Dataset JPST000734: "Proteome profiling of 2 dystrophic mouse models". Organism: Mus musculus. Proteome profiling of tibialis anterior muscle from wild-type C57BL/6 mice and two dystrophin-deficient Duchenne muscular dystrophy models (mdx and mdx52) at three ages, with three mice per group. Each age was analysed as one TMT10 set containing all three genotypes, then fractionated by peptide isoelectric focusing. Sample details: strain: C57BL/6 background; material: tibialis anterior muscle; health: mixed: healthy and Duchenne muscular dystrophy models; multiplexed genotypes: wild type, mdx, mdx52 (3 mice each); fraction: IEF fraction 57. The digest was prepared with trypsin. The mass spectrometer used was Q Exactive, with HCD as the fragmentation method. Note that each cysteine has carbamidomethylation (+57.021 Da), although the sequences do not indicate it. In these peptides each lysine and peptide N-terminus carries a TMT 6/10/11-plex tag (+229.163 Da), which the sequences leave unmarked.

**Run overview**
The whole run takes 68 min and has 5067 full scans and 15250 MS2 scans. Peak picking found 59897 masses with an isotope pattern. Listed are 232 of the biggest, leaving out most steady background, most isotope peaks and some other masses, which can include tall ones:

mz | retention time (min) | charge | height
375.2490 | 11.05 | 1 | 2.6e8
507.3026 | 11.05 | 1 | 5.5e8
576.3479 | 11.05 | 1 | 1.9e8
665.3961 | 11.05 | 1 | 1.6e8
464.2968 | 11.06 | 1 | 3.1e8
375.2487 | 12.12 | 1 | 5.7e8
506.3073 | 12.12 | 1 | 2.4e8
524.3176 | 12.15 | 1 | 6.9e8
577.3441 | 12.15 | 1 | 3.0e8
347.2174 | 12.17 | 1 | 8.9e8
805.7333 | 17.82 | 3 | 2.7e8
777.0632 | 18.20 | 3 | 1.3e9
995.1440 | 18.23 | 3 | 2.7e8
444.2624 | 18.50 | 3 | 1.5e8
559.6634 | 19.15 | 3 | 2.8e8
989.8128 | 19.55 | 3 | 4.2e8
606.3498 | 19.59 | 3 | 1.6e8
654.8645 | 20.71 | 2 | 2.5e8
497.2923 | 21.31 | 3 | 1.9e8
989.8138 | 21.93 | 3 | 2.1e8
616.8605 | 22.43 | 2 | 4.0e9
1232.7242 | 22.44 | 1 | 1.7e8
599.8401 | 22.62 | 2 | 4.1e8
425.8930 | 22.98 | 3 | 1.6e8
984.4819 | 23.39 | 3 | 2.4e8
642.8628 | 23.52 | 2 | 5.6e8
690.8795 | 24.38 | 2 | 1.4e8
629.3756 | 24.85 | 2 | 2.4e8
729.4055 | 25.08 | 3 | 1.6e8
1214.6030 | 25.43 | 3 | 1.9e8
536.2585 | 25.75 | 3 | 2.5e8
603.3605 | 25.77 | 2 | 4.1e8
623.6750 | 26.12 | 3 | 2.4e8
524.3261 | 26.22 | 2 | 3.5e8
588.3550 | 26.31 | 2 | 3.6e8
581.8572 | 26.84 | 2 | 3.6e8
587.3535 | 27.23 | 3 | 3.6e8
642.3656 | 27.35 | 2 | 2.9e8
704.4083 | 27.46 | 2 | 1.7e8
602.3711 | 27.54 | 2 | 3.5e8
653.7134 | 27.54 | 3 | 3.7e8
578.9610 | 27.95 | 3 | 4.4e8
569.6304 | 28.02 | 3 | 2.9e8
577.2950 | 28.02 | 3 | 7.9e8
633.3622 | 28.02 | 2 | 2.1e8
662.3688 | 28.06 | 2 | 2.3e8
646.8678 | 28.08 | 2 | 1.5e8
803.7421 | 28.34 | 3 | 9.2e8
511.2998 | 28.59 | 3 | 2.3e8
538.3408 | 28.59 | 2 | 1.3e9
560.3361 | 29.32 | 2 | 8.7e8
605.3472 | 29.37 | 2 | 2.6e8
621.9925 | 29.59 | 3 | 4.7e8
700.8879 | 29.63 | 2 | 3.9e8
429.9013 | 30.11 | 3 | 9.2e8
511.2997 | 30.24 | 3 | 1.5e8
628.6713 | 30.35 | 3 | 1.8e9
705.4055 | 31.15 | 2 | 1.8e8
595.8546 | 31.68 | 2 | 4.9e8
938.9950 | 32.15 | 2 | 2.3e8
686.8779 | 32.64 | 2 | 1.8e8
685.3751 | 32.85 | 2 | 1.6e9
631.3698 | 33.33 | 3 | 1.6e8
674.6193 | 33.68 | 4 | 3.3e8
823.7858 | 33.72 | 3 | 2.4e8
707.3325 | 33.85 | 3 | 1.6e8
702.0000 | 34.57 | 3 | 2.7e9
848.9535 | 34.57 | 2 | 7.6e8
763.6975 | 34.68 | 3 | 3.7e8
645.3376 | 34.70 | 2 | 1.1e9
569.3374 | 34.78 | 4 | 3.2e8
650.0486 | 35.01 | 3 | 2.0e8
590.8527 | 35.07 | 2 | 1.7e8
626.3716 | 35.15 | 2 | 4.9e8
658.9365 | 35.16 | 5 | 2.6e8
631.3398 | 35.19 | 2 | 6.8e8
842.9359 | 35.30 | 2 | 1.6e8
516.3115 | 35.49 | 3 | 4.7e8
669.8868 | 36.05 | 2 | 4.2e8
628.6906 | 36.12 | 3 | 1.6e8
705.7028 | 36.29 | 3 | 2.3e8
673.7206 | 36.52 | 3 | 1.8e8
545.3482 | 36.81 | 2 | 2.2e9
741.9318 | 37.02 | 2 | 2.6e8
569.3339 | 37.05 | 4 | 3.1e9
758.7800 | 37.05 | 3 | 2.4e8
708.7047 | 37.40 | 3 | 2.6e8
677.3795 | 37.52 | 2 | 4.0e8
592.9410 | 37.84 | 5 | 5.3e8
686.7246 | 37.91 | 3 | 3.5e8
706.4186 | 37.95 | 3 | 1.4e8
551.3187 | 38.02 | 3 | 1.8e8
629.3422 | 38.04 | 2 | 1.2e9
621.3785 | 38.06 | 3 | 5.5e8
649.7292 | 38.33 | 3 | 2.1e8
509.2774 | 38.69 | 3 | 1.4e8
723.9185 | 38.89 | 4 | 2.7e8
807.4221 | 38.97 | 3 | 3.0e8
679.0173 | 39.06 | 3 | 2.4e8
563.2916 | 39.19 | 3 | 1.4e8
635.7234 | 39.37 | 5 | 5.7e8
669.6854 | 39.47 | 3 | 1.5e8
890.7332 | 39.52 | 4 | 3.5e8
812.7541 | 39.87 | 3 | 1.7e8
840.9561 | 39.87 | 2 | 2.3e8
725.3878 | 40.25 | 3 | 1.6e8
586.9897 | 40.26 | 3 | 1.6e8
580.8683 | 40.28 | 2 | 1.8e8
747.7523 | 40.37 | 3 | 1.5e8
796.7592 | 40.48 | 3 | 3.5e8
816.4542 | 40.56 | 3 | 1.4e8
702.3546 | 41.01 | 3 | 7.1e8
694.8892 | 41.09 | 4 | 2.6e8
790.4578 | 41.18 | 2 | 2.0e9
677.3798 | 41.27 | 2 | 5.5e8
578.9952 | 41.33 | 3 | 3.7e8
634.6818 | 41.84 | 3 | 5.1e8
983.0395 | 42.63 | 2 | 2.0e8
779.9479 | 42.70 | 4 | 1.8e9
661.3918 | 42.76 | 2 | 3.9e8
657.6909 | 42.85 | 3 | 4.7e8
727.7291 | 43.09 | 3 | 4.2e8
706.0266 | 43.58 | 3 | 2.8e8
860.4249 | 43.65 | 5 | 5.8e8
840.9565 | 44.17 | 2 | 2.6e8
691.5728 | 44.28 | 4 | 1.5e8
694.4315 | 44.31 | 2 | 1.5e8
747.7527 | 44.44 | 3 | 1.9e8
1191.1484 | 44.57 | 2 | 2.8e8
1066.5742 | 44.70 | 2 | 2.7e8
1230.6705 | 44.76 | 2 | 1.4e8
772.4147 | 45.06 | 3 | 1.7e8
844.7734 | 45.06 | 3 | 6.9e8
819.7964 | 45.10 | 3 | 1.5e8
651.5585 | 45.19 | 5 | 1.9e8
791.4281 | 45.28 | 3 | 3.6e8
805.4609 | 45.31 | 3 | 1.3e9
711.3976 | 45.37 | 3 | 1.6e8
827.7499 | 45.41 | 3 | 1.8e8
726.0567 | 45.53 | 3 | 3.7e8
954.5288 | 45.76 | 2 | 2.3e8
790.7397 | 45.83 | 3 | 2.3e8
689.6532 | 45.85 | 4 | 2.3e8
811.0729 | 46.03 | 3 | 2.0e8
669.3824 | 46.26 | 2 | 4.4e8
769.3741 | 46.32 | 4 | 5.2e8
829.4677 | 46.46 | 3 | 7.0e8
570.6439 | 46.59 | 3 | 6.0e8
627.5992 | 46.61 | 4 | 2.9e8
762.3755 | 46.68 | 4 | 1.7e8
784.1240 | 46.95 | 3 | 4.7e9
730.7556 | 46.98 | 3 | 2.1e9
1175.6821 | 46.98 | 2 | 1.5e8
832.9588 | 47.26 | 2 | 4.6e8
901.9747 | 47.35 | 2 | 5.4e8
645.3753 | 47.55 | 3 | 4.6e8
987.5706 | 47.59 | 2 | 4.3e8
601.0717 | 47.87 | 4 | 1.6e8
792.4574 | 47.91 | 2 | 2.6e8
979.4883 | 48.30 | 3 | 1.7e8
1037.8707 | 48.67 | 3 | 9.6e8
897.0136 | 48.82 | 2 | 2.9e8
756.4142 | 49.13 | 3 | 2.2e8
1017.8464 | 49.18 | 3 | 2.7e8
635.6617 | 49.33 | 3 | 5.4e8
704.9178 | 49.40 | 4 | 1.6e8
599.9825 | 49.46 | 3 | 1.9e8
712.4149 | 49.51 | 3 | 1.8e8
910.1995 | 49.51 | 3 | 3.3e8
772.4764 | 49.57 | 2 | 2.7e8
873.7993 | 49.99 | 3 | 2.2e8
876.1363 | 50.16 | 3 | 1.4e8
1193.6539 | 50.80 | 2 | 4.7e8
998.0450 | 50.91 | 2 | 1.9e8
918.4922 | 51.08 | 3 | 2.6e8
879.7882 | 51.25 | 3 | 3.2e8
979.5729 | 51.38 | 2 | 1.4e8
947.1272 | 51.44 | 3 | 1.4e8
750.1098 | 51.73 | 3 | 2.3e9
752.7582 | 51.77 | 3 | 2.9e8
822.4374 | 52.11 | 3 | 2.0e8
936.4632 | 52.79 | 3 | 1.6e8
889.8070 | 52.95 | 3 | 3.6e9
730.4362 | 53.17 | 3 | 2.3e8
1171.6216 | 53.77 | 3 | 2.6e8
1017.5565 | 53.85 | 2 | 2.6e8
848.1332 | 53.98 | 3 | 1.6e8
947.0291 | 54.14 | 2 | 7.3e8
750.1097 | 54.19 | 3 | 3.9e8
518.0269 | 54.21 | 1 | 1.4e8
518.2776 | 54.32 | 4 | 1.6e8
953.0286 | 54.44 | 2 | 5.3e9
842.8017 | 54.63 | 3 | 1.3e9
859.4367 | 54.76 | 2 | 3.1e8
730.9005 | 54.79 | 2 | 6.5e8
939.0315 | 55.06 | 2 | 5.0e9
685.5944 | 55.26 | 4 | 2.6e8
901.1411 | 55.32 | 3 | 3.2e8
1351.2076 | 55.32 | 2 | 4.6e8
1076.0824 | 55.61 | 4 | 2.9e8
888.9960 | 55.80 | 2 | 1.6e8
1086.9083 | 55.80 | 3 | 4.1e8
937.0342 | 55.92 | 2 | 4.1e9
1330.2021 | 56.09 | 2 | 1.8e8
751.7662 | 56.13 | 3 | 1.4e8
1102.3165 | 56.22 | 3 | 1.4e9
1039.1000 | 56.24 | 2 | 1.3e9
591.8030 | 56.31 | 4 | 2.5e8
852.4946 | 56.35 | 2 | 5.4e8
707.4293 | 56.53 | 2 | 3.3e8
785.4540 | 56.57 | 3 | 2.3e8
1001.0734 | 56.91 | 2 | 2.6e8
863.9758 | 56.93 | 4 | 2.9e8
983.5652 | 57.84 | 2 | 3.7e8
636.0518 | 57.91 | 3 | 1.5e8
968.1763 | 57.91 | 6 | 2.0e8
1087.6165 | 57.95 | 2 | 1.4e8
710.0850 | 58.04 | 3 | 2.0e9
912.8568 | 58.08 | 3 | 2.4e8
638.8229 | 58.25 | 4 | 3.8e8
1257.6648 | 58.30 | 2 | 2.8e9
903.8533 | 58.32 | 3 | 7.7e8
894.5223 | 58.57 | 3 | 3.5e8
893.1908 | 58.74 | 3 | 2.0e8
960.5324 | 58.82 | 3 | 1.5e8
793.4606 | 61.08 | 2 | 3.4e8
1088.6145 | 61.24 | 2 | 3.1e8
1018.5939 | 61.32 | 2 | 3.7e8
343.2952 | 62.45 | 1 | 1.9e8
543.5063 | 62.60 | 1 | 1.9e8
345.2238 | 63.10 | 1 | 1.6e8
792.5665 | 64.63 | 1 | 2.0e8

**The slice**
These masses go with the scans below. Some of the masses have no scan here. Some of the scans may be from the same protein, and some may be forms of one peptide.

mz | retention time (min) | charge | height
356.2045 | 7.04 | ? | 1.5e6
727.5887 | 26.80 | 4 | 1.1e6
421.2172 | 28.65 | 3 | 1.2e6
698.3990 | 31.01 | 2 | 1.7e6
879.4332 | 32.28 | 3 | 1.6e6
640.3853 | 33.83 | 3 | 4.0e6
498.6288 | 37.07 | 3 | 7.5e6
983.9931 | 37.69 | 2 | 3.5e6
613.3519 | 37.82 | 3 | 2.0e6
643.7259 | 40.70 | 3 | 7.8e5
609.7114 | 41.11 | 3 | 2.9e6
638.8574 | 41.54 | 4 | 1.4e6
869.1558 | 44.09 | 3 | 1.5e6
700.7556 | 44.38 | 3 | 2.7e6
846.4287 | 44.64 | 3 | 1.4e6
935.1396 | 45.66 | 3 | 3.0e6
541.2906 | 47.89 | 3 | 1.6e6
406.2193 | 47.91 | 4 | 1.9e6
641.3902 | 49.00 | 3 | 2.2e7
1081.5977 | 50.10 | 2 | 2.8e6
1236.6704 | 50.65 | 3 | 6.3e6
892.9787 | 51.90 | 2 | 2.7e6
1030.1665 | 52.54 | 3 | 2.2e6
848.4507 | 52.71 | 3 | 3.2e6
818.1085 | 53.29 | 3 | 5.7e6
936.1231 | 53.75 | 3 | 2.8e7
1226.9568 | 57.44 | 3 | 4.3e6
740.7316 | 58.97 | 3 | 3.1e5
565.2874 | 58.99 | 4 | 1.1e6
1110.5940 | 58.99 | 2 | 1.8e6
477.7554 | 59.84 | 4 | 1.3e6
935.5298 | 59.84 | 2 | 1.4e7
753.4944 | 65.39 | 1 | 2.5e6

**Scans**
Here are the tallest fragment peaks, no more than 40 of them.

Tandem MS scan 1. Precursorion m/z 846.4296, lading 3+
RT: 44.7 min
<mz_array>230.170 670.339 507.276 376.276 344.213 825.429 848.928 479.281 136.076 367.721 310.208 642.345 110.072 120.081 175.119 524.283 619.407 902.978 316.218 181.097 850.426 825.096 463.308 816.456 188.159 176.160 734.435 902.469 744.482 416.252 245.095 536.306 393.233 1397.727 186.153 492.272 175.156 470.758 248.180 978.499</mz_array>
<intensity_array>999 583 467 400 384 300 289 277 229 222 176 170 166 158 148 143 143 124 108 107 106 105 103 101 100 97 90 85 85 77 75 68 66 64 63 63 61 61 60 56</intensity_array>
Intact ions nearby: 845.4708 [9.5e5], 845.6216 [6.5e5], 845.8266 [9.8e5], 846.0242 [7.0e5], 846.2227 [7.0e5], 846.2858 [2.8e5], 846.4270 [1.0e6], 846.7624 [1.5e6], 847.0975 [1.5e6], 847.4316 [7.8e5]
Peptide candidates:
1. NYYPM(ox)VQSAFIEDDKSR (confidence 90%)
Source protein: Epididymis-specific alpha-mannosidase (Man2b2, O54782)
Explained peaks:
* 120.081 = immonium F
* 136.076 = immonium Y
* 175.119 = y1
* 230.170 = intact tag
* 245.095 = internal PM(ox)
* 310.208 = y3(2+)
* 316.218 = a1
* 344.213 = b1
* 367.721 = y4(2+)
* 479.281 = a2
* 507.276 = b2
* 619.407 = y3
* 642.345 = a3
* 670.339 = b3
* 734.435 = y4
* 825.096 = precursor-CH4SO(3+)
* 825.429 = precursor-CH4SO(3+)+i
* 850.426 = b5-CH4SO
* 978.499 = y6

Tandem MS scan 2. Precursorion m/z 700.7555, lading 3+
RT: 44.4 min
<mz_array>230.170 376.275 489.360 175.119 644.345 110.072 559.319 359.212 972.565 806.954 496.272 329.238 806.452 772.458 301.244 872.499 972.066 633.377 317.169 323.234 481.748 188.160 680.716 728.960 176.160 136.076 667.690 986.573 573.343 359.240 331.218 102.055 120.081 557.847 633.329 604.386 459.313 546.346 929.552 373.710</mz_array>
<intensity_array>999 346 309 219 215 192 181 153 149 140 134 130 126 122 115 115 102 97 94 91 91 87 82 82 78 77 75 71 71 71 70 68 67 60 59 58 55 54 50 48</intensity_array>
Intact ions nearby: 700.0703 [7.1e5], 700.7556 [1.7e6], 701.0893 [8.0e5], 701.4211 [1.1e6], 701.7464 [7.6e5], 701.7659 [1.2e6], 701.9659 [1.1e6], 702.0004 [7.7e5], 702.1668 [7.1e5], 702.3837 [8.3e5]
Peptide candidates: no peptide assigned

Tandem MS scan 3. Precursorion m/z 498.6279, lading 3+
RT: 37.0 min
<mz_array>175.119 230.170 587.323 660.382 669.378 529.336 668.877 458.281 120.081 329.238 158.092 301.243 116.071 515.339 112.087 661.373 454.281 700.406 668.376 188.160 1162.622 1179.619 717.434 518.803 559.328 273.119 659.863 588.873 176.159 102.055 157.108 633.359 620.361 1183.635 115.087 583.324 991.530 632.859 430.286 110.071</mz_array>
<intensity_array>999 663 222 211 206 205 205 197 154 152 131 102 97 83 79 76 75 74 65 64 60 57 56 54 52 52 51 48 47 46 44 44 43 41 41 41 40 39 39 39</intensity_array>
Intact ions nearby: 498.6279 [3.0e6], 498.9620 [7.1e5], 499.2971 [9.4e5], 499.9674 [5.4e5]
Peptide candidates:
1. VEELKFDR (confidence 99%)
Source protein: Protein HTATIP2 (Htatip2, Q9Z2G9)
Explained peaks:
* 102.055 = immonium E
* 112.087 = immonium R-NH3
* 120.081 = immonium F
* 157.108 = y1-H2O
* 158.092 = y1-NH3
* 175.119 = y1
* 230.170 = intact tag
* 273.119 = y2-NH3
* 301.243 = a1
* 329.238 = b1
* 430.286 = a2
* 454.281 = y5(2+)
* 458.281 = b2
* 518.803 = y6(2+)
* 529.336 = b5(2+)
* 559.328 = a3
* 583.324 = y7(2+)
* 587.323 = b3
* 620.361 = internal KFD
* 660.382 = b7(2+)
* 700.406 = b4

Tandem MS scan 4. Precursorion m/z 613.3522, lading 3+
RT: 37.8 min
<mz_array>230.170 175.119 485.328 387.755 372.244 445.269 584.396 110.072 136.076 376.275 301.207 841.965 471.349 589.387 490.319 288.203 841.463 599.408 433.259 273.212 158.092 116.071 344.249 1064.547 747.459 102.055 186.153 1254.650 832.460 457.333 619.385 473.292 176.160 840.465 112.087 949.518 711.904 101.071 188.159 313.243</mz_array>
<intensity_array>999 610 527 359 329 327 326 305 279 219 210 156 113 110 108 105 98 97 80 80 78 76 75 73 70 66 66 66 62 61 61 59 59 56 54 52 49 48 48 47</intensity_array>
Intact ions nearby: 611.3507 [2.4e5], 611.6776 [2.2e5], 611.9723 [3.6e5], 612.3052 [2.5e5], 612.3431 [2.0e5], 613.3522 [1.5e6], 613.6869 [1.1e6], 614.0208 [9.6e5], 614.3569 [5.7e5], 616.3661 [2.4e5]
Peptide candidates:
1. AALVYSDDKLER (confidence 99%)
Source protein: Atrial natriuretic peptide receptor 3 (Npr3, P70180)
Explained peaks:
* 102.055 = immonium E
* 112.087 = immonium R-NH3
* 136.076 = immonium Y
* 158.092 = y1-NH3
* 175.119 = y1
* 230.170 = intact tag
* 273.212 = a1
* 301.207 = b1
* 344.249 = a2
* 372.244 = b2
* 387.755 = y4(2+)
* 445.269 = y5(2+)
* 457.333 = a3
* 471.349 = internal KL
* 473.292 = internal DK
* 485.328 = b3
* 584.396 = b4
* 747.459 = b5
* 949.518 = b7
* 1064.547 = b8
* 1254.650 = y8

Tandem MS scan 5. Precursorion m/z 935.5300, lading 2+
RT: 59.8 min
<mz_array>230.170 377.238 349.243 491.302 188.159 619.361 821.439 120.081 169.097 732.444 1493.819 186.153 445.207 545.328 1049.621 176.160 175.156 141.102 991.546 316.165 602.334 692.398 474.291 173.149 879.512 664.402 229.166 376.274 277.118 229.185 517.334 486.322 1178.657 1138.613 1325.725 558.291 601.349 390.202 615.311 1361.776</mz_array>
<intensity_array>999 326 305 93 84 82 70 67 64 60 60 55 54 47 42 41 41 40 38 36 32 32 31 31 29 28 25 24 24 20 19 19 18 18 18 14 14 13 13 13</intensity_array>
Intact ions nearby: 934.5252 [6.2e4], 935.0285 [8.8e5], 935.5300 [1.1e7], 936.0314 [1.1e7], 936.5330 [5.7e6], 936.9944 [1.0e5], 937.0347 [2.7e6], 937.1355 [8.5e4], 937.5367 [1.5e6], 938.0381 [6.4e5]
Peptide candidates:
1. FPAFELGFLQKD (confidence 99%)
Source protein: LanC-like protein 2 (Lancl2, Q9JJK2)
Explained peaks:
* 120.081 = immonium F
* 141.102 = internal PA-CO
* 169.097 = internal PA
* 230.170 = intact tag
* 277.118 = internal FE
* 316.165 = internal PAF
* 349.243 = a1
* 377.238 = b1
* 390.202 = internal FEL
* 445.207 = internal PAFE
* 474.291 = b2
* 486.322 = internal QK
* 491.302 = y2
* 517.334 = a3
* 545.328 = b3
* 558.291 = internal PAFEL
* 601.349 = y3-H2O
* 602.334 = y3-NH3
* 615.311 = internal PAFELG
* 619.361 = y3
* 664.402 = a4
* 692.398 = b4
* 732.444 = y4
* 821.439 = b5
* 879.512 = y5
* 991.546 = b7
* 1049.621 = y7
* 1138.613 = b8
* 1178.657 = y8
* 1325.725 = y9
* 1493.819 = y11

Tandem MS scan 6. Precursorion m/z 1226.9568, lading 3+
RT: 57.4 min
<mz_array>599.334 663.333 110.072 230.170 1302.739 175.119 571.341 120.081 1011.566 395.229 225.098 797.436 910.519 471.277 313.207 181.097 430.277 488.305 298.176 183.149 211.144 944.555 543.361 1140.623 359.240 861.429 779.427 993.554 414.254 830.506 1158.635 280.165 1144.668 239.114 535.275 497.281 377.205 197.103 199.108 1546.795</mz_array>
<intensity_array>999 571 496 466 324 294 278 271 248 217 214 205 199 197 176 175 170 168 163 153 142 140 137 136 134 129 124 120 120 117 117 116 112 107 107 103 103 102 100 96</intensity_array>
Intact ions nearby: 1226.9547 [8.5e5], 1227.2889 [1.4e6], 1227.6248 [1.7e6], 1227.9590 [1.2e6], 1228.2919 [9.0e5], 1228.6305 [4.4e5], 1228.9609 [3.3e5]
Peptide candidates:
1. M(ox)TGQPTITFPISHTM(ox)LDEDGTSLNSSILAALR (confidence 90%)
Source protein: Phosphorylase b kinase regulatory subunit alpha, skeletal muscle isoform (Phka1, P18826)
Explained peaks:
* 110.072 = immonium H
* 120.081 = immonium F
* 175.119 = y1
* 230.170 = intact tag
* 280.165 = internal PIS-H2O
* 298.176 = internal PIS
* 359.240 = y3
* 377.205 = b1
* 414.254 = b2-CH4SO
* 430.277 = y4
* 471.277 = b3-CH4SO
* 535.275 = b3
* 543.361 = y5
* 599.334 = b4-CH4SO
* 663.333 = b4
* 797.436 = b6-CH4SO
* 830.506 = y8
* 861.429 = b6
* 910.519 = b7-CH4SO
* 944.555 = y9
* 1011.566 = b8-CH4SO
* 1144.668 = y11
* 1158.635 = b9-CH4SO
* 1302.739 = y13
* 1546.795 = y15

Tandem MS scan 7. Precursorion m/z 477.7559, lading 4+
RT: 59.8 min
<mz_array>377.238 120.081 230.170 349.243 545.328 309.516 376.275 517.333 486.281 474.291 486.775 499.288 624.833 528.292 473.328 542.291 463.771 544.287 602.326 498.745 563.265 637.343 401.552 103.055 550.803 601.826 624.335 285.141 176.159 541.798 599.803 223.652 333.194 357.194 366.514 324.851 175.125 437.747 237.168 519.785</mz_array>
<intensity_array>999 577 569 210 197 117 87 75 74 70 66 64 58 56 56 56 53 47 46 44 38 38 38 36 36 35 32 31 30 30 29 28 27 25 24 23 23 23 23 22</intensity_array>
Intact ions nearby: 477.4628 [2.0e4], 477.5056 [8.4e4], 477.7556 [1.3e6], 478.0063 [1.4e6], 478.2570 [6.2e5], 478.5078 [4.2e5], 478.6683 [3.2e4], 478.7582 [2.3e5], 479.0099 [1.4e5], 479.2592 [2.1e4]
Peptide candidates: unknown

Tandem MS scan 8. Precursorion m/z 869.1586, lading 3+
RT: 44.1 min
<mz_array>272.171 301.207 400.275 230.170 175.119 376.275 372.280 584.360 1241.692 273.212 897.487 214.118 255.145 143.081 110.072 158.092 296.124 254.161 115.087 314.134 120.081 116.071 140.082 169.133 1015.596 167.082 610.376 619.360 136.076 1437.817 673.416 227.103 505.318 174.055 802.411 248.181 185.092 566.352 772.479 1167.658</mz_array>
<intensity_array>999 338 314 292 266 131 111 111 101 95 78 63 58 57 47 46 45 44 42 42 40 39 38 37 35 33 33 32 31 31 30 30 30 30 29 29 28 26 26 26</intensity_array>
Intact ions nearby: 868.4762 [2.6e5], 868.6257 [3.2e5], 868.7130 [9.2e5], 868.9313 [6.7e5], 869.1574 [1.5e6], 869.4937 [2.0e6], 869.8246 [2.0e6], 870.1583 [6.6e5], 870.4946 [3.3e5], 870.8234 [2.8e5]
Peptide candidates:
1. AVPSPSEPVPESGVVSIKDPR (confidence 90%)
Source protein: Microtubule-associated protein (Map4, A0A0G2JFH2)
Explained peaks:
* 158.092 = y1-NH3
* 167.082 = internal PS-H2O
* 175.119 = y1
* 185.092 = internal PS
* 227.103 = internal EP
* 230.170 = intact tag
* 254.161 = y2-H2O
* 255.145 = y2-NH3
* 272.171 = y2
* 273.212 = a1
* 296.124 = internal PSE-H2O
* 301.207 = b1
* 314.134 = internal PSE
* 372.280 = a2
* 400.275 = b2
* 566.352 = b4-H2O
* 584.360 = b4
* 897.487 = b7
* 1167.658 = b19(2+)

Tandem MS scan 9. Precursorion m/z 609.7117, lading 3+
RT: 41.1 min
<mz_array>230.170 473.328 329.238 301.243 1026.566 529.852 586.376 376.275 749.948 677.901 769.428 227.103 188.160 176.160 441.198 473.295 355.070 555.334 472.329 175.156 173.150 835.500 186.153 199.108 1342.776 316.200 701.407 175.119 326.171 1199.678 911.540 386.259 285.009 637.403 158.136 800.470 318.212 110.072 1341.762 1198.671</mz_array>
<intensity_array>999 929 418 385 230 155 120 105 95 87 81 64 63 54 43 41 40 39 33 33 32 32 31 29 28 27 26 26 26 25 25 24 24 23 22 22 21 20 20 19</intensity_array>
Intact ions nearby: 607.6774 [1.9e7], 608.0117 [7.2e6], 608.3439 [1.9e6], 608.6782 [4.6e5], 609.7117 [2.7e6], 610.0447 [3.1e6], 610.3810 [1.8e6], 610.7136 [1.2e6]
Peptide candidates:
1. VPEVDIKDPK (confidence 99%)
Source protein: AHNAK nucleoprotein (Ahnak, E9Q616)
Explained peaks:
* 199.108 = internal PE-CO
* 227.103 = internal PE
* 230.170 = intact tag
* 301.243 = a1
* 326.171 = internal PEV
* 329.238 = b1
* 376.275 = y1
* 441.198 = internal PEVD
* 473.295 = internal KD
* 473.328 = y2
* 529.852 = y5(2+)
* 555.334 = b3
* 586.376 = internal DIK
* 677.901 = b8(2+)
* 701.407 = internal DIKD
* 749.948 = y9(2+)
* 769.428 = b5
* 911.540 = internal PEVDIK

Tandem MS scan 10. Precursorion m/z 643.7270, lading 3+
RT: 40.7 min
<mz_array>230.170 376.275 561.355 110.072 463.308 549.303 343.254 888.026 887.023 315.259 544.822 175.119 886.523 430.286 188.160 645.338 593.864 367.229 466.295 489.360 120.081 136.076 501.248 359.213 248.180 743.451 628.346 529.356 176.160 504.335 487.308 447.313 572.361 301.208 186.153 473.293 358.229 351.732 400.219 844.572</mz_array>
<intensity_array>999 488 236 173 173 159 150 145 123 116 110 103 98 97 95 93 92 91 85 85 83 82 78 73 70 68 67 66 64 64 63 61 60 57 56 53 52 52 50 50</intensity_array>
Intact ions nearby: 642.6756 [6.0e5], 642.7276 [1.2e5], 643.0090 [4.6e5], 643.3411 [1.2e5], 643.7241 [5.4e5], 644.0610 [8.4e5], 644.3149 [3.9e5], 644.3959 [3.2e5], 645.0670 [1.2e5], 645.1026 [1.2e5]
Peptide candidates:
1. LSVVDQEKVD(-h2o)K (confidence 90%)
Source protein: Beta-enolase (Eno3, P21550)
Explained peaks:
* 230.170 = intact tag
* 315.259 = a1
* 343.254 = b1
* 376.275 = y1
* 430.286 = b2
* 473.293 = y2
* 529.356 = b3
* 572.361 = y3
* 593.864 = y6(2+)
* 743.451 = b5

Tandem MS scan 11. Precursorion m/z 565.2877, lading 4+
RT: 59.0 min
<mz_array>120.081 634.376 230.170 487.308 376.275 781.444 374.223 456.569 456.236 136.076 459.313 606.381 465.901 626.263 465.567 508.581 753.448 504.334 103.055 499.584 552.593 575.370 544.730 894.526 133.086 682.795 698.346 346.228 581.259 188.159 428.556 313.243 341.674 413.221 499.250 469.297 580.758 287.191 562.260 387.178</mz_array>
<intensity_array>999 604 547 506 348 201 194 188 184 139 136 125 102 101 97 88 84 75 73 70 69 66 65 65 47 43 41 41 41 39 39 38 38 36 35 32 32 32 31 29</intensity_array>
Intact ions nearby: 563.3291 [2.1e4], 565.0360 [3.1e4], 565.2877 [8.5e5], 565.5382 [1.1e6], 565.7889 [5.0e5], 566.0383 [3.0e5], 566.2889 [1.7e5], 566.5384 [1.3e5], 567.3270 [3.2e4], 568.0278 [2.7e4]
Peptide candidates:
1. GSLFFLLYGEECAQK with a calcium ion in place of two protons (+37.947 Da) (unlocalised) (confidence 90%)
Source protein: Armadillo repeat-containing protein 10 (Armc10, Q9D0L7)
Explained peaks:
* 120.081 = immonium F
* 136.076 = immonium Y
* 230.170 = intact tag
* 287.191 = b1
* 346.228 = a2
* 374.223 = b2
* 376.275 = y1
* 459.313 = a3
* 469.297 = b3-H2O
* 487.308 = b3
* 504.334 = y2
* 544.730 = y7(2+)
* 575.370 = y3
* 606.381 = a4
* 626.263 = y8(2+)
* 634.376 = b4
* 753.448 = a5
* 781.444 = b5
* 894.526 = b6

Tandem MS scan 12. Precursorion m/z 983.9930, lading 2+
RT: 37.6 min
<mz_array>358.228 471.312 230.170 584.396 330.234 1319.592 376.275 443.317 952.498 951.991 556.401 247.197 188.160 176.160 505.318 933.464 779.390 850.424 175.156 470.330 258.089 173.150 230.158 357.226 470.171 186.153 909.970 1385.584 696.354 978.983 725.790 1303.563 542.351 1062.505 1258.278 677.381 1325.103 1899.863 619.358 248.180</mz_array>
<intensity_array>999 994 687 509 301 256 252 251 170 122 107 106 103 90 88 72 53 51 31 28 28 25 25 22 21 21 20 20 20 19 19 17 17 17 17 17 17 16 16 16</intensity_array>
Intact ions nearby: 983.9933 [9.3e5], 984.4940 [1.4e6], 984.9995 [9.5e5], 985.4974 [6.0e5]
Peptide candidates:
1. QLLPCEM(ox)ACNEK (confidence 99%)
Source protein: N-acetylneuraminate-9-phosphate synthase (Nans, Q99J77)
Explained peaks:
* 230.170 = intact tag
* 258.089 = internal PC
* 330.234 = a1
* 358.228 = b1
* 376.275 = y1
* 443.317 = a2
* 471.312 = b2
* 505.318 = y2
* 556.401 = a3
* 584.396 = b3
* 619.358 = y3
* 779.390 = y4
* 850.424 = y5
* 933.464 = y6-CH4SO
* 951.991 = precursor-CH4SO(2+)
* 952.498 = precursor-CH4SO(2+)+i
* 1062.505 = y7-CH4SO
* 1319.592 = y9-CH4SO

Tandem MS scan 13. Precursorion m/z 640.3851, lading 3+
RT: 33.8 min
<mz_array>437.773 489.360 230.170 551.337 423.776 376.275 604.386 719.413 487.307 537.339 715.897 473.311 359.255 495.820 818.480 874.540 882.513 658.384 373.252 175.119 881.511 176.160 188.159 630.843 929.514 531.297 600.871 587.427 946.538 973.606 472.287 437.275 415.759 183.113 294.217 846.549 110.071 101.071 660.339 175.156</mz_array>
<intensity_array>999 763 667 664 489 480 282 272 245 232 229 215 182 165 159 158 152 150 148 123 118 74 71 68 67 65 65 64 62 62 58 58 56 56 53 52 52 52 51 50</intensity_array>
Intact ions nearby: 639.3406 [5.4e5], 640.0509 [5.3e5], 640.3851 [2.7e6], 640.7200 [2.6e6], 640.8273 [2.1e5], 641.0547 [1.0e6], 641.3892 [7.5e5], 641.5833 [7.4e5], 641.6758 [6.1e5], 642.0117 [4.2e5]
Peptide candidates:
1. KGTEVQVDDIK (confidence 99%)
Source protein: RuvB-like 2 (Ruvbl2, Q9WTM5)
Explained peaks:
* 101.071 = immonium Q
* 230.170 = intact tag
* 294.217 = b1(2+)
* 373.252 = b3(2+)
* 376.275 = y1
* 437.773 = b4(2+)
* 487.307 = b5(2+)
* 489.360 = y2
* 551.337 = b6(2+)
* 587.427 = b1
* 600.871 = b7(2+)
* 604.386 = y3
* 658.384 = b8(2+)
* 715.897 = b9(2+)
* 719.413 = y4
* 818.480 = y5
* 846.549 = a4
* 874.540 = b4
* 929.514 = y6-NH3
* 946.538 = y6
* 973.606 = b5

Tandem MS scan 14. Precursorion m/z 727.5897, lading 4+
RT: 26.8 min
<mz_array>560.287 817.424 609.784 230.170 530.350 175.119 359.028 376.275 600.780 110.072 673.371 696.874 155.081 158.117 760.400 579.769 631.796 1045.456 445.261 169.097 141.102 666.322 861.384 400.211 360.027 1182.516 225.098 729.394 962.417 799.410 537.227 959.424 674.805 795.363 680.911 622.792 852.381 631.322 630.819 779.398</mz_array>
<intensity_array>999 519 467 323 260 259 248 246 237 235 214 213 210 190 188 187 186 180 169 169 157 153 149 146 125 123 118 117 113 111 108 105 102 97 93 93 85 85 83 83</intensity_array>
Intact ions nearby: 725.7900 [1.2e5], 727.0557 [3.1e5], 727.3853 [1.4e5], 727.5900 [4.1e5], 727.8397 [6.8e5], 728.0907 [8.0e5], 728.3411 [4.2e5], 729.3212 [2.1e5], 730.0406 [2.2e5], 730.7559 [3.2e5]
Peptide candidates:
1. SQDLSGPASN(deam)GGVSHTHSYEAQYER (confidence 90%)
Source protein: Ankyrin repeat domain-containing protein 13A (Ankrd13a, Q80UP5)
Explained peaks:
* 110.072 = immonium H
* 141.102 = internal PA-CO
* 155.081 = internal GP
* 169.097 = internal PA
* 175.119 = y1
* 225.098 = internal SH
* 230.170 = intact tag
* 445.261 = b2
* 560.287 = b3
* 666.322 = y5
* 673.371 = b4
* 760.400 = b5
* 795.363 = y6
* 799.410 = b6-H2O
* 817.424 = b6
* 852.381 = y15-NH3(2+)
* 1045.456 = y8
* 1182.516 = y9

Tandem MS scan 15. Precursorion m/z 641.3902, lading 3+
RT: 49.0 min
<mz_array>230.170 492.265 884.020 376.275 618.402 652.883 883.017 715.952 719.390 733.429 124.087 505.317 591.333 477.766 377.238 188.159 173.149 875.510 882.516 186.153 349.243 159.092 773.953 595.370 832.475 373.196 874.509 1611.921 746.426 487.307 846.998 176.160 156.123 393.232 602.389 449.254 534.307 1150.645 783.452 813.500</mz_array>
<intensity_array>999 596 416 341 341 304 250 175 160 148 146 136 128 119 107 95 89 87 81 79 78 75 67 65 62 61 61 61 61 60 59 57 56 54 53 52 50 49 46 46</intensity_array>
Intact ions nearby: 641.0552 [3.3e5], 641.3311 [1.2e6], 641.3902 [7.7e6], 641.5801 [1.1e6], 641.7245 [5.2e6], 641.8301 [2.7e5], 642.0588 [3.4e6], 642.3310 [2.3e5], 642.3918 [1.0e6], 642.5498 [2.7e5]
Peptide candidates:
1. FDVQLKDLEK (confidence 99%)
Source protein: Small ribosomal subunit protein uS8 (Rps15a, P62245)
Explained peaks:
* 230.170 = intact tag
* 349.243 = a1
* 376.275 = y1
* 377.238 = b1
* 487.307 = y2-H2O
* 492.265 = b2
* 505.317 = y2
* 591.333 = b3
* 595.370 = b6(2+)
* 602.389 = y6(2+)
* 618.402 = y3
* 652.883 = b7(2+)
* 715.952 = y8(2+)
* 719.390 = b4
* 733.429 = y4
* 773.953 = b9(2+)
* 832.475 = b5

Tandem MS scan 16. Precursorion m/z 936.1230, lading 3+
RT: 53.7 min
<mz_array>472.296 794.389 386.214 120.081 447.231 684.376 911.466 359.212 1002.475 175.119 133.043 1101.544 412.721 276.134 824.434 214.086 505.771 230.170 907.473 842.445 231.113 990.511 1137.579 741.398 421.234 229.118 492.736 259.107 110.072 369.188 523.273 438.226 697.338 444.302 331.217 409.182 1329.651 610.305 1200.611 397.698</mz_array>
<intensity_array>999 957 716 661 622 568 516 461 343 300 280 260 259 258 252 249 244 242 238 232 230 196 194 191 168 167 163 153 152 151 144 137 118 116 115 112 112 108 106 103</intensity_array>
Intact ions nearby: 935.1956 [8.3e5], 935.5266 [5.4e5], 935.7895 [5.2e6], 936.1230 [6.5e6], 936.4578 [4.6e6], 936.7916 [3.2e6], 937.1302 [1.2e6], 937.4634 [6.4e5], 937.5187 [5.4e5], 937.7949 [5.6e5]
Peptide candidates:
1. ELPDGTCVVEFQFM(ox)LPSSHPNR selected as M+1 (confidence 99%)
Source protein: Acetyl-CoA carboxylase 2 (Acacb, E9Q4Z2)
Explained peaks:
* 110.072 = immonium H
* 120.081 = immonium F
* 133.043 = immonium C(cam)
* 175.119 = y1
* 229.118 = internal VE
* 230.170 = intact tag
* 276.134 = internal FQ
* 331.217 = a1
* 359.212 = b1
* 369.188 = y3-NH3
* 386.214 = y3
* 397.698 = y7(2+)
* 409.182 = internal PSSH
* 444.302 = a2
* 472.296 = b2
* 523.273 = y4
* 610.305 = y5
* 684.376 = b4
* 697.338 = y6
* 741.398 = b5
* 794.389 = y7
* 824.434 = b6-H2O
* 842.445 = b6
* 907.473 = y8
* 990.511 = y9-CH4SO
* 1002.475 = b7
* 1101.544 = b8
* 1137.579 = y10-CH4SO
* 1200.611 = b9
* 1329.651 = b10

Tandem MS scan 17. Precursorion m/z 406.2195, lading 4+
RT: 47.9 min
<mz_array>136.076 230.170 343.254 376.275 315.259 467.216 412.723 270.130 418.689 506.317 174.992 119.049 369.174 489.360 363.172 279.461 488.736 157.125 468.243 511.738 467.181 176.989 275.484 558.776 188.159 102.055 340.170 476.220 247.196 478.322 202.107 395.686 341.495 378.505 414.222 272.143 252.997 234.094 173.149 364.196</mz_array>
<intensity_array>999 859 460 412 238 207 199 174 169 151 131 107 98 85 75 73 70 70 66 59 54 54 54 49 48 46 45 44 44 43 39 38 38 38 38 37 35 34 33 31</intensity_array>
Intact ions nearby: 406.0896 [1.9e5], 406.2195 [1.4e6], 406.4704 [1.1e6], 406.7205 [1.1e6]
Peptide candidates:
1. LYYEPAELK with a calcium ion in place of two protons (+37.947 Da) (unlocalised) (confidence 90%)
Source protein: Phosphorylase b kinase regulatory subunit alpha, skeletal muscle isoform (Phka1, P18826)
Explained peaks:
* 102.055 = immonium E
* 136.076 = immonium Y
* 230.170 = intact tag
* 315.259 = a1
* 343.254 = b1
* 364.196 = y4(2+)
* 376.275 = y1
* 412.723 = y5(2+)
* 468.243 = y6-H2O(2+)
* 478.322 = a2
* 489.360 = y2
* 506.317 = b2
* 558.776 = y7(2+)

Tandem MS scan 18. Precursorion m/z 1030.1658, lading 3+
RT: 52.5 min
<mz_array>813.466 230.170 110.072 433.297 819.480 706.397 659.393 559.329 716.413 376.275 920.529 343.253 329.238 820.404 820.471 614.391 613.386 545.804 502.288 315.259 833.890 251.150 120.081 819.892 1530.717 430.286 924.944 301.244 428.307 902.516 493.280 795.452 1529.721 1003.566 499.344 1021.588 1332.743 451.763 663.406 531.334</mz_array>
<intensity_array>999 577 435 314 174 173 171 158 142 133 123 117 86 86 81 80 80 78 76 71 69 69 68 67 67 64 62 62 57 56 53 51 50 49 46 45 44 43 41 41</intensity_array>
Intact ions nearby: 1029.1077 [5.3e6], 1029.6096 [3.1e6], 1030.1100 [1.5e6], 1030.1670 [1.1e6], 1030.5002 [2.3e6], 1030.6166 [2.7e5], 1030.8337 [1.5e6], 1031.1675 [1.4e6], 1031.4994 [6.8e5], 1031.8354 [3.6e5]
Peptide candidates:
1. LSEFLTTSCCTHLSFM(ox)DPGPEGK (confidence 99%)
Source protein: Phosphorylase b kinase regulatory subunit alpha, skeletal muscle isoform (Phka1, P18826)
Explained peaks:
* 110.072 = immonium H
* 120.081 = immonium F
* 230.170 = intact tag
* 251.150 = internal HL
* 315.259 = a1
* 343.253 = b1
* 376.275 = y1
* 430.286 = b2
* 433.297 = y2
* 531.334 = a3
* 559.329 = b3
* 659.393 = y4
* 706.397 = b4
* 716.413 = y5
* 795.452 = y6-H2O
* 813.466 = y6
* 819.480 = b5
* 833.890 = b12(2+)
* 902.516 = b6-H2O
* 920.529 = b6
* 924.944 = b14-H2O(2+)
* 1003.566 = b7-H2O
* 1529.721 = b11
* 1530.717 = b11+i

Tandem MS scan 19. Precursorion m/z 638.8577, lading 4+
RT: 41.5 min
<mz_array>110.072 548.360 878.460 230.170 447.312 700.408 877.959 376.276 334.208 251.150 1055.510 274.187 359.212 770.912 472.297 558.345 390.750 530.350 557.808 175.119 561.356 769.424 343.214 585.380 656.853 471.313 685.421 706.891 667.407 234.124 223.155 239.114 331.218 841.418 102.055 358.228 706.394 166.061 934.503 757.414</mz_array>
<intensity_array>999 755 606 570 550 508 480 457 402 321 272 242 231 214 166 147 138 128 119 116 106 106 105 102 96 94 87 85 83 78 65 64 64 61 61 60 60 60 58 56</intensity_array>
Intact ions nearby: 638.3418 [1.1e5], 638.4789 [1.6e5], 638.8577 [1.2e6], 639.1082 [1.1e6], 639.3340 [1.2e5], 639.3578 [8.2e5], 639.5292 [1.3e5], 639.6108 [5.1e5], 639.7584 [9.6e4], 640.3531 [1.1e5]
Peptide candidates:
1. EILDSRGNPTVEVDLHTAK (confidence 99%)
Source protein: Beta-enolase (Eno3, P21550)
Explained peaks:
* 102.055 = immonium E
* 110.072 = immonium H
* 223.155 = internal LH-CO
* 230.170 = intact tag
* 239.114 = internal HT
* 251.150 = internal LH
* 331.218 = a1
* 334.208 = y4-H2O(2+)
* 343.214 = y4(2+)
* 359.212 = b1
* 376.276 = y1
* 390.750 = y5-H2O(2+)
* 447.312 = y2
* 472.297 = b2
* 530.350 = y3-H2O
* 548.360 = y3
* 557.808 = b8(2+)
* 585.380 = b3
* 656.853 = b10(2+)
* 667.407 = y4-H2O
* 685.421 = y4
* 700.408 = b4
* 706.394 = b11(2+)
* 706.891 = b11(2+)+i
* 769.424 = b5-H2O
* 770.912 = b12(2+)
* 877.959 = b14(2+)
* 878.460 = b14(2+)+i
* 934.503 = b15(2+)

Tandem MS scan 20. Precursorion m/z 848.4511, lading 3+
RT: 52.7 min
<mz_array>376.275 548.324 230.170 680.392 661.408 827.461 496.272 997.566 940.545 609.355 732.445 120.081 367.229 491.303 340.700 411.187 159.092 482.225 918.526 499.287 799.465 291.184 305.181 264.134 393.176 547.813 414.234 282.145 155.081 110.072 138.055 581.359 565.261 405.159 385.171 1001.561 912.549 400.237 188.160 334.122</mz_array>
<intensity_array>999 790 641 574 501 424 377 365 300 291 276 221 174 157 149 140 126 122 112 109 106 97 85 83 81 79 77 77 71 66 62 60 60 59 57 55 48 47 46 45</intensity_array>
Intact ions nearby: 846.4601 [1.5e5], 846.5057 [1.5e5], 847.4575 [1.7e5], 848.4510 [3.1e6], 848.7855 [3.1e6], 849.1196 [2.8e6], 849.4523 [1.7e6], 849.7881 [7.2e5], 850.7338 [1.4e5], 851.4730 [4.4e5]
Peptide candidates:
1. HEIAFLGPPSEAM(ox)WALGDK (confidence 99%)
Source protein: Acetyl-CoA carboxylase 2 (Acacb, E9Q4Z2)
Explained peaks:
* 110.072 = immonium H
* 120.081 = immonium F
* 155.081 = internal GP
* 159.092 = immonium W
* 230.170 = intact tag
* 264.134 = internal PPS-H2O
* 282.145 = internal PPS
* 305.181 = b3(2+)
* 334.122 = internal M(ox)W
* 340.700 = b4(2+)
* 367.229 = b1
* 376.275 = y1
* 385.171 = internal PSEA
* 405.159 = internal AM(ox)W
* 411.187 = internal PPSE
* 414.234 = b5(2+)
* 482.225 = internal PPSEA
* 491.303 = y2
* 496.272 = b2
* 499.287 = b7(2+)
* 547.813 = b8(2+)
* 548.324 = y3
* 581.359 = a3
* 609.355 = b3
* 661.408 = y4
* 680.392 = b4
* 732.445 = y5
* 799.465 = a5
* 827.461 = b5
* 912.549 = a6
* 918.526 = y6
* 940.545 = b6
* 997.566 = b7
* 1001.561 = y7-CH4SO

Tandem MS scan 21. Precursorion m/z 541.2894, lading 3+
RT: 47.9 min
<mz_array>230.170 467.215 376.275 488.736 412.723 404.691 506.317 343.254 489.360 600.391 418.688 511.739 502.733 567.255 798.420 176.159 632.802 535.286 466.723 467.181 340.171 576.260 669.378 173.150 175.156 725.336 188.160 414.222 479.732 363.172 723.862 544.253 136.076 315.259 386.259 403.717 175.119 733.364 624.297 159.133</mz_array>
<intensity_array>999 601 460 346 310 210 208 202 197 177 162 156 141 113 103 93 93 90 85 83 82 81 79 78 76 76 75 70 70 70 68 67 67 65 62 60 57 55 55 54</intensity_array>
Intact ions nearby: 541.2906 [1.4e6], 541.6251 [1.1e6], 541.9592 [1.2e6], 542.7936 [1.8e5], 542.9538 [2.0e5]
Peptide candidates: unknown

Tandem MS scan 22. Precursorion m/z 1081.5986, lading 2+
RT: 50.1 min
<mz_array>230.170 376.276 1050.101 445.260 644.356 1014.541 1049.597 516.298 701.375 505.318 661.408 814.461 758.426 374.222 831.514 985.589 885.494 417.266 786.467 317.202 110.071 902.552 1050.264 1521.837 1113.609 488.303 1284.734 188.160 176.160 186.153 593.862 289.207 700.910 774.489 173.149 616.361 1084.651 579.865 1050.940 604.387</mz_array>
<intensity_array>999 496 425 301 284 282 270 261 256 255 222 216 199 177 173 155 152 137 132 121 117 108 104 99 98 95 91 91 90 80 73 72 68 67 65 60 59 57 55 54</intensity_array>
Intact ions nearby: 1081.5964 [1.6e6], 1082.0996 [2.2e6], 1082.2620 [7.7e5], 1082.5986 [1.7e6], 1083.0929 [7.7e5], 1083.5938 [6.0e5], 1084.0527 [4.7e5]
Peptide candidates:
1. SGAAQGLAEVM(ox)AGLGVEK (confidence 99%)
Source protein: Stalled ribosome sensor GCN1 (Gcn1, E9PVA8)
Explained peaks:
* 230.170 = intact tag
* 289.207 = a1
* 317.202 = b1
* 374.222 = b2
* 376.276 = y1
* 417.266 = a3
* 445.260 = b3
* 488.303 = a4
* 505.318 = y2
* 516.298 = b4
* 604.387 = y3
* 616.361 = a5
* 644.356 = b5
* 661.408 = y4
* 701.375 = b6
* 774.489 = y5
* 786.467 = a7
* 814.461 = b7
* 831.514 = y6
* 885.494 = b8
* 902.552 = y7
* 985.589 = y8-CH4SO
* 1014.541 = b9
* 1049.597 = precursor-CH4SO(2+)
* 1050.101 = precursor-CH4SO(2+)+i
* 1084.651 = y9-CH4SO
* 1113.609 = b10
* 1284.734 = y11-CH4SO

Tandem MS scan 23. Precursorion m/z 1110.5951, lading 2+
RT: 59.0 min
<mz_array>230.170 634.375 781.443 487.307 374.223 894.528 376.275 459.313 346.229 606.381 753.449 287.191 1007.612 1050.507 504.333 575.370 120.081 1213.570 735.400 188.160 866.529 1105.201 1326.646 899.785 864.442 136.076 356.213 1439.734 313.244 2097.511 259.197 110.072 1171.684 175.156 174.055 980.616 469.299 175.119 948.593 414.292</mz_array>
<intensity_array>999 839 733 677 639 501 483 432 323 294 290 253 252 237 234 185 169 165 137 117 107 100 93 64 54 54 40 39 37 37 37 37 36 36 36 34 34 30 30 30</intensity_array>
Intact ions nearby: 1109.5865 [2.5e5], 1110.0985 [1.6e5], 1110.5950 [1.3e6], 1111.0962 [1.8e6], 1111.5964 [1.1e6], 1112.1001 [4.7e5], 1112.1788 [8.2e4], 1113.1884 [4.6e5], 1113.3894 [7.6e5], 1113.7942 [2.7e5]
Against scan 11, this peptide measures about 37.95 Da lighter. Recurring here: that scan's b2, b3, b4, b5, b6, y1, y2 and y3.
Peptide candidates:
1. GSLFFLLYGEECAQK (confidence 99%)
Source protein: Armadillo repeat-containing protein 10 (Armc10, Q9D0L7)
Explained peaks:
* 120.081 = immonium F
* 136.076 = immonium Y
* 230.170 = intact tag
* 259.197 = a1
* 287.191 = b1
* 346.229 = a2
* 356.213 = b2-H2O
* 374.223 = b2
* 376.275 = y1
* 459.313 = a3
* 469.299 = b3-H2O
* 487.307 = b3
* 504.333 = y2
* 575.370 = y3
* 606.381 = a4
* 634.375 = b4
* 735.400 = y4
* 753.449 = a5
* 781.443 = b5
* 864.442 = y5
* 866.529 = a6
* 894.528 = b6
* 1007.612 = b7
* 1050.507 = y7
* 1213.570 = y8
* 1326.646 = y9
* 1439.734 = y10

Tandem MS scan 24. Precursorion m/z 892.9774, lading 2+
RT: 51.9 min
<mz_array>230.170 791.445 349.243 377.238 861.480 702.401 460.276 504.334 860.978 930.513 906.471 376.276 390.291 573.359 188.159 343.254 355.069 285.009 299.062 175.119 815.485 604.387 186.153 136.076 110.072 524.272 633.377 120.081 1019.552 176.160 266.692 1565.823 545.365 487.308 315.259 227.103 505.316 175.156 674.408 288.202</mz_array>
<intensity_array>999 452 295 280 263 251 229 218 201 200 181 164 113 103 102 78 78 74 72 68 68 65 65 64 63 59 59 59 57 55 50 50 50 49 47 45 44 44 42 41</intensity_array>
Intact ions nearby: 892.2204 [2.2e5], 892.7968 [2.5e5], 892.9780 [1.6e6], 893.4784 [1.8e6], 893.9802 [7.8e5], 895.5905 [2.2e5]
Peptide candidates: unidentified

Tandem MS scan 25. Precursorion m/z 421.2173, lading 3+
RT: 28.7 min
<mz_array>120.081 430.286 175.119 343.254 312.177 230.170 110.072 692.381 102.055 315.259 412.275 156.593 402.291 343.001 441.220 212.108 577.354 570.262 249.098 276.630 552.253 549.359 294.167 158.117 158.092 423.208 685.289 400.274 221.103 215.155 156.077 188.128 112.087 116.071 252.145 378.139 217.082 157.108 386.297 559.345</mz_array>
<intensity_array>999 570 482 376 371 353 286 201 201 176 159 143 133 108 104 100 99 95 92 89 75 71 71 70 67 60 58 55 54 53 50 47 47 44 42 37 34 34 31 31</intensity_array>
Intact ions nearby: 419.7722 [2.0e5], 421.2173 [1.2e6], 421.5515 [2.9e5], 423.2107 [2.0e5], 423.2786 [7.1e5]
Peptide candidates:
1. LSFDEEHR (confidence 99%)
Source protein: Adenomatous polyposis coli protein (Apc, Q61315)
Explained peaks:
* 102.055 = immonium E
* 110.072 = immonium H
* 112.087 = immonium R-NH3
* 120.081 = immonium F
* 156.593 = y2(2+)
* 157.108 = y1-H2O
* 158.092 = y1-NH3
* 175.119 = y1
* 212.108 = y3-H2O(2+)
* 230.170 = intact tag
* 276.630 = y4-H2O(2+)
* 294.167 = y2-H2O
* 312.177 = y2
* 315.259 = a1
* 343.254 = b1
* 402.291 = a2
* 412.275 = b2-H2O
* 423.208 = y3-H2O
* 430.286 = b2
* 441.220 = y3
* 549.359 = a3
* 552.253 = y4-H2O
* 559.345 = b3-H2O
* 570.262 = y4
* 577.354 = b3
* 685.289 = y5
* 692.381 = b4

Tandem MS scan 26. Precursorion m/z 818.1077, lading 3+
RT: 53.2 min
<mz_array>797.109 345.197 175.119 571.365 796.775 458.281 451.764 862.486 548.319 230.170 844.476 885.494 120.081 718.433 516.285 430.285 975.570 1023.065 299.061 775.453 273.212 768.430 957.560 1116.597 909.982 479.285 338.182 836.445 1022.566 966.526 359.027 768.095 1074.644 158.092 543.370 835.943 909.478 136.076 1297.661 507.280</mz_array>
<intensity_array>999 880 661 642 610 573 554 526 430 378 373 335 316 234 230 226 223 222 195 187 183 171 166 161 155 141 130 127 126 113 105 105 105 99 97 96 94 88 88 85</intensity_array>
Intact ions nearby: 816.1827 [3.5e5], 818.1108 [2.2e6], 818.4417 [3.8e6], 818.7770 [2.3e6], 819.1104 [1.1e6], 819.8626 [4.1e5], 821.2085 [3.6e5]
Peptide candidates:
1. DLLFGSIVAM(ox)EEPTRPIYR (confidence 99%)
Source protein: Chondroitin sulfate proteoglycan 4 (Cspg4, Q8VHY0)
Explained peaks:
* 120.081 = immonium F
* 136.076 = immonium Y
* 158.092 = y1-NH3
* 175.119 = y1
* 230.170 = intact tag
* 338.182 = y2
* 345.197 = b1
* 430.285 = a2
* 451.764 = y7(2+)
* 458.281 = b2
* 507.280 = y8-H2O(2+)
* 516.285 = y8(2+)
* 543.370 = a3
* 548.319 = y4
* 571.365 = b3
* 718.433 = b4
* 775.453 = b5
* 796.775 = precursor-CH4SO(3+)
* 797.109 = precursor-CH4SO(3+)+i
* 844.476 = b6-H2O
* 862.486 = b6
* 885.494 = y7-NH3
* 957.560 = b7-H2O
* 975.570 = b7
* 1074.644 = b8

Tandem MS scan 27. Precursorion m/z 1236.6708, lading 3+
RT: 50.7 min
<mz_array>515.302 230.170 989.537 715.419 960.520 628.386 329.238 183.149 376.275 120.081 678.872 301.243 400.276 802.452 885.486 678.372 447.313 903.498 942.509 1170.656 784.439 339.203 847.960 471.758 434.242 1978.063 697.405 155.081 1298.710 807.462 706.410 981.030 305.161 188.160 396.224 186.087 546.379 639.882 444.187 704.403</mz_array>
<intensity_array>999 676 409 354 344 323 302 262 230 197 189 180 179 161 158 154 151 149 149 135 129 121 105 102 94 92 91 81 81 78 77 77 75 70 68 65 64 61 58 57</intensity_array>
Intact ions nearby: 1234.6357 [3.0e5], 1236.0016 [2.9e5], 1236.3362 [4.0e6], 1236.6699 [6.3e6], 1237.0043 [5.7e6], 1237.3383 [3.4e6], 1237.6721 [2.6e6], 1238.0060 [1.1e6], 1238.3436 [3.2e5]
Peptide candidates:
1. VADLSSTGPIQGAGFVPSVGTEENKTCVAK selected as M+1 (confidence 99%)
Source protein: Microtubule-associated protein (Map4, A0A0G2JFH2)
Explained peaks:
* 120.081 = immonium F
* 155.081 = internal GP
* 186.087 = internal QG
* 230.170 = intact tag
* 301.243 = a1
* 329.238 = b1
* 339.203 = internal PIQ
* 376.275 = y1
* 396.224 = internal GPIQ
* 400.276 = b2
* 447.313 = y2
* 515.302 = b3
* 546.379 = y3
* 628.386 = b4
* 639.882 = y7(2+)
* 697.405 = b5-H2O
* 704.403 = y8(2+)
* 706.410 = y4
* 715.419 = b5
* 784.439 = b6-H2O
* 802.452 = b6
* 807.462 = y5
* 847.960 = y11(2+)
* 885.486 = b7-H2O
* 903.498 = b7
* 942.509 = b8-H2O
* 960.520 = b8
* 981.030 = y14-NH3(2+)
* 989.537 = y14(2+)
* 1170.656 = b10
* 1298.710 = b11
* 1978.063 = y14

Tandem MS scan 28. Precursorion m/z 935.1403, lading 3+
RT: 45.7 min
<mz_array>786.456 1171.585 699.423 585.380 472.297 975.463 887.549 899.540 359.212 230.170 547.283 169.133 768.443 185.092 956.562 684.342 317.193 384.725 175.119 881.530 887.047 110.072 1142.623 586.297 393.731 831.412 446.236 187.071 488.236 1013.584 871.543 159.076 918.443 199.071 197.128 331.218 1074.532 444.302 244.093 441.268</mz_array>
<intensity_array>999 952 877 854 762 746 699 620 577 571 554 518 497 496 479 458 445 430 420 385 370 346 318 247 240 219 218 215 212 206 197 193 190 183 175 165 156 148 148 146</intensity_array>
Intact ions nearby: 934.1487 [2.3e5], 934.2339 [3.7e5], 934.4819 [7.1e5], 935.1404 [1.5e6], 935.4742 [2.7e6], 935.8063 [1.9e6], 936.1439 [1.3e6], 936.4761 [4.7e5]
Peptide candidates:
1. ELLNSLGGESSGGTTPVGSFHTEAAR (confidence 99%)
Source protein: Rho guanine nucleotide exchange factor 11 (Arhgef11, Q68FM7)
Explained peaks:
* 110.072 = immonium H
* 159.076 = internal GT
* 169.133 = internal PV-CO
* 175.119 = y1
* 187.071 = internal GE
* 197.128 = internal PV
* 230.170 = intact tag
* 244.093 = internal GGE
* 317.193 = y3
* 331.218 = a1
* 359.212 = b1
* 444.302 = a2
* 446.236 = y4
* 472.297 = b2
* 488.236 = y9(2+)
* 547.283 = y5
* 585.380 = b3
* 586.297 = y11(2+)
* 684.342 = y6
* 699.423 = b4
* 768.443 = b5-H2O
* 786.456 = b5
* 831.412 = y7
* 871.543 = a6
* 881.530 = b6-H2O
* 899.540 = b6
* 918.443 = y8
* 956.562 = b7
* 975.463 = y9
* 1013.584 = b8
* 1074.532 = y10
* 1142.623 = b9
* 1171.585 = y11

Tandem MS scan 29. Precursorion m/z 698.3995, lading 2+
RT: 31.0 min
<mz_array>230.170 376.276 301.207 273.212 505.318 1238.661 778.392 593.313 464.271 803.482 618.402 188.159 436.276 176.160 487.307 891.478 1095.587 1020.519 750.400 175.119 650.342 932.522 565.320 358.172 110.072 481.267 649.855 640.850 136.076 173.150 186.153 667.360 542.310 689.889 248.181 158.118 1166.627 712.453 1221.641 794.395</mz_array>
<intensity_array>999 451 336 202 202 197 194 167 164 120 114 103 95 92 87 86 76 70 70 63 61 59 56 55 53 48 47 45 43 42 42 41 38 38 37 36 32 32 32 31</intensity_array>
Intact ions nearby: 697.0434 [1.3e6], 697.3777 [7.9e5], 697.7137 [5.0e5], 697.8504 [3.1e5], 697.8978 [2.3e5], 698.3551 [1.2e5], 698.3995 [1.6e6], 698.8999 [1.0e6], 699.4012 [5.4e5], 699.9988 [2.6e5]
Peptide candidates:
1. AYEGQIEK (confidence 99%)
Source protein: Structural maintenance of chromosomes protein 2 (Smc2, Q8CG48)
Explained peaks:
* 136.076 = immonium Y
* 230.170 = intact tag
* 273.212 = a1
* 301.207 = b1
* 376.276 = y1
* 436.276 = a2
* 464.271 = b2
* 487.307 = y2-H2O
* 505.318 = y2
* 565.320 = a3
* 593.313 = b3
* 618.402 = y3
* 689.889 = precursor-NH3(2+)
* 750.400 = a5
* 778.392 = b5
* 803.482 = y5
* 891.478 = b6
* 932.522 = y6
* 1020.519 = b7
* 1095.587 = y7

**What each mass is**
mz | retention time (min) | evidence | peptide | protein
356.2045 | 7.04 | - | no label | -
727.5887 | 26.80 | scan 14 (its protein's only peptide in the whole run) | SQDLSGPASN(deam)GGVSHTHSYEAQYER | Ankrd13a (rests on one peptide)
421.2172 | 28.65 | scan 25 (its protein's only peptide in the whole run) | LSFDEEHR | Apc (rests on one peptide)
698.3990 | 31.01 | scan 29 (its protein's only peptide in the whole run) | AYEGQIEK | Smc2 (rests on one peptide)
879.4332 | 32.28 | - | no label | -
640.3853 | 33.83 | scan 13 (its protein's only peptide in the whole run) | KGTEVQVDDIK | Ruvbl2 (rests on one peptide)
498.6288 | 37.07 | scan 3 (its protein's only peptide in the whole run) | VEELKFDR | Htatip2 (rests on one peptide)
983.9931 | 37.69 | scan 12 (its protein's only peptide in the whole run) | QLLPCEM(ox)ACNEK | Nans (rests on one peptide)
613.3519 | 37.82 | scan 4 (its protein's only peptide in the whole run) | AALVYSDDKLER | Npr3 (rests on one peptide)
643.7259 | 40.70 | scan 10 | LSVVDQEKVD(-h2o)K | Eno3
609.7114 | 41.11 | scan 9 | VPEVDIKDPK | Ahnak
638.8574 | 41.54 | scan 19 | EILDSRGNPTVEVDLHTAK | Eno3
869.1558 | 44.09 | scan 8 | AVPSPSEPVPESGVVSIKDPR | Map4
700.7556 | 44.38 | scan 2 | no label | -
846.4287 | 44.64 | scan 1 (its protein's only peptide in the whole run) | NYYPM(ox)VQSAFIEDDKSR | Man2b2 (rests on one peptide)
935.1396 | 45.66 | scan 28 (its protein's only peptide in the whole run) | ELLNSLGGESSGGTTPVGSFHTEAAR | Arhgef11 (rests on one peptide)
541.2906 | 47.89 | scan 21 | no label | -
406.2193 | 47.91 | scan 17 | LYYEPAELK plus a calcium ion in place of two protons (+37.947 Da), site not determined | Phka1
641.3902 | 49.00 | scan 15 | FDVQLKDLEK | Rps15a
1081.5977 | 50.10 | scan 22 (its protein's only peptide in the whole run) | SGAAQGLAEVM(ox)AGLGVEK | Gcn1 (rests on one peptide)
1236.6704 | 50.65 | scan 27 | VADLSSTGPIQGAGFVPSVGTEENKTCVAK selected as M+1 | Map4
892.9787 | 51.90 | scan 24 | no label | -
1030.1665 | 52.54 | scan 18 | LSEFLTTSCCTHLSFM(ox)DPGPEGK | Phka1
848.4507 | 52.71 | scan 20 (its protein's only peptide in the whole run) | HEIAFLGPPSEAM(ox)WALGDK | Acacb (rests on one peptide)
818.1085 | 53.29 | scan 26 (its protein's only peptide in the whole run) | DLLFGSIVAM(ox)EEPTRPIYR | Cspg4 (rests on one peptide)
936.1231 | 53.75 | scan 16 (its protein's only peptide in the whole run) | ELPDGTCVVEFQFM(ox)LPSSHPNR selected as M+1 | Acacb (rests on one peptide)
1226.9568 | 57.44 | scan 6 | M(ox)TGQPTITFPISHTM(ox)LDEDGTSLNSSILAALR | Phka1
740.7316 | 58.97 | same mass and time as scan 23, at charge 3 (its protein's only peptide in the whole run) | GSLFFLLYGEECAQK | Armc10 (rests on one peptide)
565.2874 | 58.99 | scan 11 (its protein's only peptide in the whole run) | GSLFFLLYGEECAQK with a calcium ion in place of two protons (+37.947 Da) (unlocalised) | Armc10 (rests on one peptide)
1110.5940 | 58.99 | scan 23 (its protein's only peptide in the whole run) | GSLFFLLYGEECAQK | Armc10 (rests on one peptide)
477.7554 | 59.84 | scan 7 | no label | -
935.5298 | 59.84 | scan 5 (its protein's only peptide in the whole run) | FPAFELGFLQKD | Lancl2 (rests on one peptide)
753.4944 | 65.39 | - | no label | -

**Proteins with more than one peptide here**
- Scans 6, 17 and 18: 3 peptides of Phosphorylase b kinase regulatory subunit alpha, skeletal muscle isoform (Phka1, P18826). These scans cover residues 311-319, 556-587 and 604-626 of its 1241 residues.
- Scans 8 and 27: 2 peptides of Microtubule-associated protein (Map4, A0A0G2JFH2). These scans cover residues 427-447 and 648-677 of its 1441 residues.
- Scans 10 and 19: 2 peptides of Beta-enolase (Eno3, P21550). These scans cover residues 10-28 and 82-92 of its 434 residues.
- Scans 16 and 20: 2 peptides of Acetyl-CoA carboxylase 2 (Acacb, E9Q4Z2). These scans cover residues 357-375 and 1303-1324 of its 2448 residues.